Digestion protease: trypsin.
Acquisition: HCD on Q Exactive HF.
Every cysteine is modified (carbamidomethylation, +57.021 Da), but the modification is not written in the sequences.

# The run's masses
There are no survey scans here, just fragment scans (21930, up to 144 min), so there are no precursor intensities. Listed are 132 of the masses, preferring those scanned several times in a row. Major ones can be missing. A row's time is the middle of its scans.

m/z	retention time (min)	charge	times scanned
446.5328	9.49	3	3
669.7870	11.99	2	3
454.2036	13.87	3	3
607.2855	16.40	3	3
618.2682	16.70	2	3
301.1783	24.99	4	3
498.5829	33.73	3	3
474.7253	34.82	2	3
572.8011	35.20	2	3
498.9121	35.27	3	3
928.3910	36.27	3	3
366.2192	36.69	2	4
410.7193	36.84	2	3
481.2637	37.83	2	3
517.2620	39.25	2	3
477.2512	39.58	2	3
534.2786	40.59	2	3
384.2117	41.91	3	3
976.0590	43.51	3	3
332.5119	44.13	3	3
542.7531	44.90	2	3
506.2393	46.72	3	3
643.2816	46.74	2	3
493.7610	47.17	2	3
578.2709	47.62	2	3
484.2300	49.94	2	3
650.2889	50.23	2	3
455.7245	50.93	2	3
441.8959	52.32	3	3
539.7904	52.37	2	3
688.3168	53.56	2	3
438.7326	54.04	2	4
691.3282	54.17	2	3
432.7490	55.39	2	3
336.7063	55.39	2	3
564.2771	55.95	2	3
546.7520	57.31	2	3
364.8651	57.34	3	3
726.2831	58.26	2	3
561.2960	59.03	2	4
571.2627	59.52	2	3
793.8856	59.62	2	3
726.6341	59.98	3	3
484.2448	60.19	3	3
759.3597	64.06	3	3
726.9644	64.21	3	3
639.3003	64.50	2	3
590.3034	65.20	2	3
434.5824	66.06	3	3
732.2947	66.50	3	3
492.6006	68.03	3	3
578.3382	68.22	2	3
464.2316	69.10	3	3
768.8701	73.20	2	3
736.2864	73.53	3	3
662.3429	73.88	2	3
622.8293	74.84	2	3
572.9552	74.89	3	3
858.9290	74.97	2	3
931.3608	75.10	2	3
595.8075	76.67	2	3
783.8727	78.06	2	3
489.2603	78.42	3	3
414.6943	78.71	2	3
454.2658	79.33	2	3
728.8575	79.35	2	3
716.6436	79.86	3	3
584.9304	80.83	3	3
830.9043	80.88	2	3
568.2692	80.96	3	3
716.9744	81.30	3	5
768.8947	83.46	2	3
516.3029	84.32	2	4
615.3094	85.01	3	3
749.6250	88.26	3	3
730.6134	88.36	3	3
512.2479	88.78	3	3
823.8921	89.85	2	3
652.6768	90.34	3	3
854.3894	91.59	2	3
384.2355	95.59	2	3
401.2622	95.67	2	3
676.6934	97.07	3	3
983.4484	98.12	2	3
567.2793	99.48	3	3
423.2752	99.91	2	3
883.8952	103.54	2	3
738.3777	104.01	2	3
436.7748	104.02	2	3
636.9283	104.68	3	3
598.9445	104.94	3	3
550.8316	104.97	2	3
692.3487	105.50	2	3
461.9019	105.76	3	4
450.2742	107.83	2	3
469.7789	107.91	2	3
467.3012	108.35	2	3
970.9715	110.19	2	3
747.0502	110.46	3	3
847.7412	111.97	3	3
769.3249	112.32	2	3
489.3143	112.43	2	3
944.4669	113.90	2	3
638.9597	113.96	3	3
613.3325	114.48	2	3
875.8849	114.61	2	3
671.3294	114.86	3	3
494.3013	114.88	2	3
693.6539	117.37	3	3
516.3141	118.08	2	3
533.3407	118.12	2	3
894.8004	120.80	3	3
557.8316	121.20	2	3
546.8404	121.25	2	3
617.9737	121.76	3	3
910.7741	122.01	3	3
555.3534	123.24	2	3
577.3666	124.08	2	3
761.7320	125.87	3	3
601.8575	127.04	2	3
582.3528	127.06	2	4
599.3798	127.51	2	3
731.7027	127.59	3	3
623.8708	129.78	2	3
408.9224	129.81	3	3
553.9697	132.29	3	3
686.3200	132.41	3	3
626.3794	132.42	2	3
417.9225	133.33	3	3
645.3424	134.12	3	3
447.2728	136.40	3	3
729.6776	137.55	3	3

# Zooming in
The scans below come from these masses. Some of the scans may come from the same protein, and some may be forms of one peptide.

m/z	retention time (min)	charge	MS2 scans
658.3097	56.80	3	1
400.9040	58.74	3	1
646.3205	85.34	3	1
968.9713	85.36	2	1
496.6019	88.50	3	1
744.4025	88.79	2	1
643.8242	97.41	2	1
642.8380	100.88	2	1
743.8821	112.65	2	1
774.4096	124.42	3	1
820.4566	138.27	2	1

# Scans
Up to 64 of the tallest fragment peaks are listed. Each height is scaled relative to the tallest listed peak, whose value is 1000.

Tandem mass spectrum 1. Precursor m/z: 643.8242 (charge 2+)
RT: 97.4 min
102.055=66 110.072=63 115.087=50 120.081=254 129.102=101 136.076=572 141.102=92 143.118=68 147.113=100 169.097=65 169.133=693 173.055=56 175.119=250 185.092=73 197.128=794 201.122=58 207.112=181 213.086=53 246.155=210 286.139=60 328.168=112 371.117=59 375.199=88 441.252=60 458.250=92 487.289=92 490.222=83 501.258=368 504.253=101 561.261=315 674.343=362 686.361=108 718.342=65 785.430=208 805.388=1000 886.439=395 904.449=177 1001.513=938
Assignment: DGIPVMLADEAR, 0.99
Labelled peaks: 102.055 Imm-E | 169.133 internal PV-CO | 173.055 b(2)+ | 175.119 y(1)+ | 197.128 internal PV | 246.155 y(2)+ | 286.139 b(3)+ | 328.168 internal PVM | 375.199 y(3)+ | 441.252 internal IPVM | 490.222 y(4)+ | 501.258 y(9)++ | 561.261 y(5)+ | 674.343 y(6)+ | 805.388 y(7)+ | 886.439 y(8)-H2O+ | 904.449 y(8)+ | 1001.513 y(9)+

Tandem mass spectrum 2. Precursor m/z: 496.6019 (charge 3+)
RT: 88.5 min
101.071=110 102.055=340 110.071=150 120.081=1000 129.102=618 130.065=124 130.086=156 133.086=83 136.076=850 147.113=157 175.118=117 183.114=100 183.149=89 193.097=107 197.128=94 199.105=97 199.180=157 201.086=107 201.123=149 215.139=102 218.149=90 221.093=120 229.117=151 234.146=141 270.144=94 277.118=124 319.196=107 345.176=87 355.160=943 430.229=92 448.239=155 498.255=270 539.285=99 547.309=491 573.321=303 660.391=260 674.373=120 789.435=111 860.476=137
Assignment: LIDQSAAEIVETAK, 0.98
Labelled peaks: 101.071 Imm-Q | 102.055 Imm-E | 129.102 y(1)-H2O+ | 130.086 y(1)-NH3+ | 147.113 y(1)+ | 199.180 a(2)+ | 201.123 y(2)-NH3+ | 218.149 y(2)+ | 319.196 y(3)+ | 430.229 y(4)-H2O+ | 448.239 y(4)+ | 539.285 b(5)-H2O+ | 547.309 y(5)+ | 660.391 y(6)+ | 789.435 y(7)+ | 860.476 y(8)+

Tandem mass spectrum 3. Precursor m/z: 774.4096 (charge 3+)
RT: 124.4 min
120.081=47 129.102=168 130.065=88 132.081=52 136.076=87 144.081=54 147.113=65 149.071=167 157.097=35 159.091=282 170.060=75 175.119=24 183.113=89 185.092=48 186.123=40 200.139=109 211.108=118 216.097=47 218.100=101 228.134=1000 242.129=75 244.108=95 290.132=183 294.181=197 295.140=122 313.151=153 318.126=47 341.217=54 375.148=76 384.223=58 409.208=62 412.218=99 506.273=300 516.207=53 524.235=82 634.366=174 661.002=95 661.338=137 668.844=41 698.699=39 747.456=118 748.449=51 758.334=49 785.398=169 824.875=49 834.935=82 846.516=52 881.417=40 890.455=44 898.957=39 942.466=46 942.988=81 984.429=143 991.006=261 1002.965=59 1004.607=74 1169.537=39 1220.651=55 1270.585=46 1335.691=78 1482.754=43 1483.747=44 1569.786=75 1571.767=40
Assignment: LNIPSQVSFDTDSAVIKPSFR, 0.99
Labelled peaks: 120.081 Imm-F | 157.097 internal PS-CO | 175.119 y(1)+ | 185.092 internal PS | 200.139 a(2)+ | 211.108 b(2)-NH3+ | 216.097 internal SQ | 228.134 b(2)+ | 295.140 internal PSQ-H2O | 313.151 internal PSQ | 341.217 b(3)+ | 375.148 internal TDSA | 412.218 internal NIPS | 506.273 y(4)+ | 634.366 y(5)+ | 661.002 y(18)+++ | 661.338 y(18)+++ M+1 | 698.699 y(19)+++ | 747.456 y(6)+ | 785.398 y(14)++ | 834.935 y(15)++ | 846.516 y(7)+ | 890.455 y(16)-NH3++ | 898.957 y(16)++ | 942.466 y(17)++ | 991.006 y(18)++ | 1220.651 y(11)+ | 1335.691 y(12)+ | 1482.754 y(13)+ | 1483.747 y(13)+ M+1 | 1569.786 y(14)+

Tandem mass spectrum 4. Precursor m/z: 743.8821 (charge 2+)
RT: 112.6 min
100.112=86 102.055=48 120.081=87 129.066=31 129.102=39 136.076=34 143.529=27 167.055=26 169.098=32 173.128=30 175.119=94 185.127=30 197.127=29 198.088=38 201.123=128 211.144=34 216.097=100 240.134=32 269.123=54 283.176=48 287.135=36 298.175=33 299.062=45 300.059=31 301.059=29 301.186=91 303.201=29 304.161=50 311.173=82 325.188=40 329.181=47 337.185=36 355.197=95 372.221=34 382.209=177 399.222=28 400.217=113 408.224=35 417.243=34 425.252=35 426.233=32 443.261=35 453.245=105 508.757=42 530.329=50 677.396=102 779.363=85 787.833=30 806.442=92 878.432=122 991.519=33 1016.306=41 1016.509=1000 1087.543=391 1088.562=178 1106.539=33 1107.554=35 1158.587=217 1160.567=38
Assignment: AGSLAAPMEIIEER, 0.99
Labelled peaks: 102.055 Imm-E | 129.066 b(2)+ | 169.098 internal AP | 173.128 internal SL-CO | 175.119 y(1)+ | 185.127 internal LA | 198.088 b(3)-H2O+ | 201.123 internal SL | 216.097 b(3)+ | 240.134 internal AAP | 287.135 y(2)-NH3+ | 301.186 a(4)+ | 304.161 y(2)+ | 311.173 b(4)-H2O+ | 329.181 b(4)+ | 372.221 a(5)+ | 382.209 b(5)-H2O+ | 400.217 b(5)+ | 453.245 b(6)-H2O+ | 508.757 y(8)++ | 1016.509 y(8)+ | 1087.543 y(9)+ | 1158.587 y(10)+

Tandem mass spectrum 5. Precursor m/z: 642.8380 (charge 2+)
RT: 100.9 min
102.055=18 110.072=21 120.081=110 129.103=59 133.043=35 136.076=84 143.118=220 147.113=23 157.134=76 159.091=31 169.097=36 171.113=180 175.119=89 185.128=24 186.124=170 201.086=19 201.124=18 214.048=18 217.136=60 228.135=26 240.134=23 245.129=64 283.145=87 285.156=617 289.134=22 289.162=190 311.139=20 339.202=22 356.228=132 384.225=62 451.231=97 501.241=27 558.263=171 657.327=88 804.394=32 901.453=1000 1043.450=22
Assignment: GLNVPFVGPDNR, 0.99
Labelled peaks: 120.081 Imm-F | 143.118 a(2)+ | 171.113 b(2)+ | 175.119 y(1)+ | 217.136 internal PF-CO | 228.135 internal LN | 245.129 internal PF | 285.156 b(3)+ | 289.162 y(2)+ | 356.228 a(4)+ | 384.225 b(4)+ | 451.231 y(8)++ | 501.241 y(4)+ | 558.263 y(5)+ | 657.327 y(6)+ | 804.394 y(7)+ | 901.453 y(8)+

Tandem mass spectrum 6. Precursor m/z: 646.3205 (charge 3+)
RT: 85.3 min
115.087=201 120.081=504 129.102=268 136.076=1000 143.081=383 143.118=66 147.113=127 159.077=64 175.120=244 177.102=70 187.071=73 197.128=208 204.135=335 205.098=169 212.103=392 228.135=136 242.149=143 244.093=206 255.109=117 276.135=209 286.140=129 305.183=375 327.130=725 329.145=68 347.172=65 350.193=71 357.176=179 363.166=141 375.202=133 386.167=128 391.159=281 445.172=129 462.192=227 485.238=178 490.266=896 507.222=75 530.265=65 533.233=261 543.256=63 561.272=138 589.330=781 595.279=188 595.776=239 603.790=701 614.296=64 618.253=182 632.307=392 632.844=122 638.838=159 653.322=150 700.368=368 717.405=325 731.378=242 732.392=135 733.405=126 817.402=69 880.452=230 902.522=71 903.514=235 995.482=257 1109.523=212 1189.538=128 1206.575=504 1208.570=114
Assignment: AAVDAGFVPNDYQVGQTGK, 0.99
Labelled peaks: 115.087 a(2)+ | 120.081 Imm-F | 129.102 y(1)-H2O+ | 136.076 Imm-Y | 143.081 b(2)+ | 147.113 y(1)+ | 159.077 internal TG | 177.102 internal GF-CO | 187.071 internal DA | 197.128 internal VP | 204.135 y(2)+ | 205.098 internal GF | 212.103 internal PN | 228.135 internal QV | 242.149 b(3)+ | 244.093 internal DAG | 276.135 internal AGF | 286.140 internal AVD | 305.183 y(3)+ | 327.130 internal PND | 350.193 y(7)-H2O++ | 357.176 b(4)+ | 375.202 internal AGFV | 391.159 internal DAGF | 485.238 b(6)+ | 490.266 y(5)+ | 589.330 y(6)+ | 595.279 y(11)-NH3++ | 595.776 y(11)-NH3++ M+1 | 603.790 y(11)++ | 614.296 b(7)-H2O+ | 618.253 internal PNDYQ | 632.307 b(7)+ | 653.322 y(12)++ | 700.368 y(7)-NH3+ | 731.378 b(8)+ | 880.452 y(8)+ | 995.482 y(9)+ | 1109.523 y(10)+ | 1189.538 y(11)-NH3+ | 1206.575 y(11)+

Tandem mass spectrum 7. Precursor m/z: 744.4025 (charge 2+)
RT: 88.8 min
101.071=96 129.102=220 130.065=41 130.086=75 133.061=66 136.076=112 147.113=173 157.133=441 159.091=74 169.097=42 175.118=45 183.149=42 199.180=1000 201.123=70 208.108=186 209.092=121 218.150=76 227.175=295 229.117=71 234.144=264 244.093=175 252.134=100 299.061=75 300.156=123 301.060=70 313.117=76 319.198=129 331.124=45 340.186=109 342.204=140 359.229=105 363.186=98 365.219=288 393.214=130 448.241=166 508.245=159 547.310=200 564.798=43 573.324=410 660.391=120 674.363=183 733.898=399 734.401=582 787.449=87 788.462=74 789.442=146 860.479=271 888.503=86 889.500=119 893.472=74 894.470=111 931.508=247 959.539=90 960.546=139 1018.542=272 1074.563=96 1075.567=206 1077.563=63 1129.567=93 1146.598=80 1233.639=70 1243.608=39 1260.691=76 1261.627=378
The same neutral mass as scan 2, at another charge and at about the same time. Shared peaks include scan 2's y(1)+, y(2)+, y(3)+, y(4)+, y(5)+, y(6)+, y(7)+ and y(8)+.
Assignment: LIDQSAAEIVETAK, 0.99
Labelled peaks: 101.071 Imm-Q | 129.102 y(1)-H2O+ | 130.086 y(1)-NH3+ | 147.113 y(1)+ | 199.180 a(2)+ | 201.123 y(2)-NH3+ | 218.150 y(2)+ | 227.175 b(2)+ | 313.117 internal DQS-H2O | 319.198 y(3)+ | 331.124 internal DQS | 342.204 b(3)+ | 448.241 y(4)+ | 547.310 y(5)+ | 564.798 y(11)-H2O++ | 660.391 y(6)+ | 789.442 y(7)+ | 860.479 y(8)+ | 931.508 y(9)+ | 1018.542 y(10)+ | 1129.567 y(11)-NH3+ | 1146.598 y(11)+ | 1243.608 y(12)-H2O+ | 1261.627 y(12)+

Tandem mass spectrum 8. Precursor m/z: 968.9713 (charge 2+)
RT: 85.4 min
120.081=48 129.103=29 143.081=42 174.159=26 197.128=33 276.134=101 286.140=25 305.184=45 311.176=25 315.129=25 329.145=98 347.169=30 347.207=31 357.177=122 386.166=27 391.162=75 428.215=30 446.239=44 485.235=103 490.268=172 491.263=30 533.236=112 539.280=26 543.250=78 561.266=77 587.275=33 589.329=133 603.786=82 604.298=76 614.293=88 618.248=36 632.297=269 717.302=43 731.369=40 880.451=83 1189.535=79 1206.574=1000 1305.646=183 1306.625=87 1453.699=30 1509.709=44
The same neutral mass as scan 6, in a different charge state and at about the same time. Shared peaks include that scan's b(7)+, b(8)+, y(3)+, y(5)+, y(6)+, y(8)+, y(11)+ and y(11)++.
Assignment: AAVDAGFVPNDYQVGQTGK, 0.99
Labelled peaks: 120.081 Imm-F | 129.103 y(1)-H2O+ | 143.081 b(2)+ | 197.128 internal VP | 276.134 internal AGF | 286.140 internal AVD | 305.184 y(3)+ | 357.177 b(4)+ | 391.162 internal DAGF | 428.215 b(5)+ | 485.235 b(6)+ | 490.268 y(5)+ | 589.329 y(6)+ | 603.786 y(11)++ | 614.293 b(7)-H2O+ | 618.248 internal PNDYQ | 632.297 b(7)+ | 731.369 b(8)+ | 880.451 y(8)+ | 1189.535 y(11)-NH3+ | 1206.574 y(11)+ | 1305.646 y(12)+ | 1509.709 y(14)+

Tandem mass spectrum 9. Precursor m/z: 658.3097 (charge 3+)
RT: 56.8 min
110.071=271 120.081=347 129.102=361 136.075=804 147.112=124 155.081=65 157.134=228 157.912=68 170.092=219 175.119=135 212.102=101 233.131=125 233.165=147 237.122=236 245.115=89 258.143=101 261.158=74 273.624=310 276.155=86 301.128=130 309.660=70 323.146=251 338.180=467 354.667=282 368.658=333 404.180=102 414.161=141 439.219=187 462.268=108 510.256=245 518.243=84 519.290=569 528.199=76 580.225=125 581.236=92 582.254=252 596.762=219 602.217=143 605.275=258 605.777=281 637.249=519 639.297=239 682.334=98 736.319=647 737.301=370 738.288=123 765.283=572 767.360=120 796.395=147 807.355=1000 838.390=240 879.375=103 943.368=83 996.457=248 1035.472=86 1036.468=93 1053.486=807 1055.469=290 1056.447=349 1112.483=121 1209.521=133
Assignment: HANPCGVAIGGTAQEAYEK, 0.99
Labelled peaks: 110.071 Imm-H | 129.102 y(1)-H2O+ | 136.075 Imm-Y | 147.112 y(1)+ | 212.102 internal NP | 258.143 y(2)-H2O+ | 276.155 y(2)+ | 323.146 b(3)+ | 368.658 b(7)++ | 404.180 b(8)++ | 439.219 y(3)+ | 510.256 y(4)+ | 518.243 y(10)-H2O++ | 580.225 b(5)+ | 637.249 b(6)+ | 639.297 y(5)+ | 736.319 b(7)+ | 767.360 y(6)+ | 807.355 b(8)+ | 838.390 y(7)+ | 996.457 y(9)+ | 1035.472 y(10)-H2O+ | 1036.468 y(10)-NH3+ | 1053.486 y(10)+

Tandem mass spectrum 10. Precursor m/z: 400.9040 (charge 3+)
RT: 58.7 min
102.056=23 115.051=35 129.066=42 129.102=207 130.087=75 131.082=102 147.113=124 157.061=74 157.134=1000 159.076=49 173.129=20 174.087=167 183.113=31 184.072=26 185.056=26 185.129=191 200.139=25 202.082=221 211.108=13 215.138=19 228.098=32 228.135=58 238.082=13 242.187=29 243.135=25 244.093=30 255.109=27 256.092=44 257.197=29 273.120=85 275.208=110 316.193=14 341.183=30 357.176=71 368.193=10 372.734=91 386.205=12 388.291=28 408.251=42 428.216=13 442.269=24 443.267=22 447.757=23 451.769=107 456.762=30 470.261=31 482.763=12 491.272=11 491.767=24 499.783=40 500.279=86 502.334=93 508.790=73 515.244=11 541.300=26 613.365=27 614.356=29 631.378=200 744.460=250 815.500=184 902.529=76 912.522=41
Assignment: ALNSALENIKK, 0.99
Labelled peaks: 102.056 Imm-E | 129.102 y(1)-H2O+ | 130.087 y(1)-NH3+ | 131.082 internal SA-CO | 147.113 y(1)+ | 157.134 a(2)+ | 159.076 internal SA | 174.087 internal NS-CO | 184.072 internal NS-H2O | 185.129 b(2)+ | 200.139 internal LN-CO | 202.082 internal NS | 215.138 internal LE-CO | 228.135 internal LN | 242.187 internal IK | 243.135 internal LE | 244.093 internal EN | 255.109 internal NSA-H2O | 257.197 y(2)-H2O+ | 273.120 internal NSA | 275.208 y(2)+ | 316.193 y(5)++ | 357.176 internal LEN | 368.193 b(4)-H2O+ | 372.734 y(6)++ | 386.205 b(4)+ | 388.291 y(3)+ | 408.251 y(7)++ | 428.216 internal ALEN | 451.769 y(8)++ | 470.261 internal LENI | 499.783 y(9)-H2O++ | 500.279 y(9)-NH3++ | 502.334 y(4)+ | 508.790 y(9)++ | 613.365 y(5)-H2O+ | 614.356 y(5)-NH3+ | 631.378 y(5)+ | 744.460 y(6)+ | 815.500 y(7)+ | 902.529 y(8)+

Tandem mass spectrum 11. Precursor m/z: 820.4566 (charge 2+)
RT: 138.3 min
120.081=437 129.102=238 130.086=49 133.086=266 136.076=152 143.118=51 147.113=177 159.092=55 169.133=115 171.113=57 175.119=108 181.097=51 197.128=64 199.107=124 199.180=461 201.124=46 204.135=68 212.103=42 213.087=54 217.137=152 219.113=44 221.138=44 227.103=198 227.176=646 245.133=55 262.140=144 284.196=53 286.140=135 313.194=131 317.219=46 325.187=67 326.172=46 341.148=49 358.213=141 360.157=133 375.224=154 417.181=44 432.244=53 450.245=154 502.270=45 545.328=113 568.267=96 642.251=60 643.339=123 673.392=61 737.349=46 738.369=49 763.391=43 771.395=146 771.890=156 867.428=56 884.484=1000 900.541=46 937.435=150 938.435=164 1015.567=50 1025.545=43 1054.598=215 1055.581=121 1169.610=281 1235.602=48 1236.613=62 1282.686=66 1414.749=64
Assignment: ILMLDGLPNLQDLGK, 0.99
Labelled peaks: 129.102 y(1)-H2O+ | 130.086 y(1)-NH3+ | 143.118 internal GL-CO | 147.113 y(1)+ | 171.113 internal GL | 199.180 a(2)+ | 204.135 y(2)+ | 212.103 internal PN | 217.137 internal LM-CO | 227.176 b(2)+ | 245.133 internal LM | 286.140 internal LDG | 317.219 y(3)+ | 325.187 internal LPN | 358.213 b(3)+ | 360.157 internal MLD | 417.181 internal MLDG | 432.244 y(4)+ | 643.339 b(6)+ | 673.392 y(6)+ | 884.484 y(8)+ | 1054.598 y(10)+ | 1169.610 y(11)+ | 1282.686 y(12)+

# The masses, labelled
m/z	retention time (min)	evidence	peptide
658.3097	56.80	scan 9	HANPCGVAIGGTAQEAYEK
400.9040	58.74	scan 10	ALNSALENIKK
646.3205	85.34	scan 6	AAVDAGFVPNDYQVGQTGK
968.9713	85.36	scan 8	AAVDAGFVPNDYQVGQTGK
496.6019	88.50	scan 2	LIDQSAAEIVETAK
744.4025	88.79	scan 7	LIDQSAAEIVETAK
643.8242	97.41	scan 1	DGIPVMLADEAR
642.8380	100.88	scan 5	GLNVPFVGPDNR
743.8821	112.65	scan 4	AGSLAAPMEIIEER
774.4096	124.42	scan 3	LNIPSQVSFDTDSAVIKPSFR
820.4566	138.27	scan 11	ILMLDGLPNLQDLGK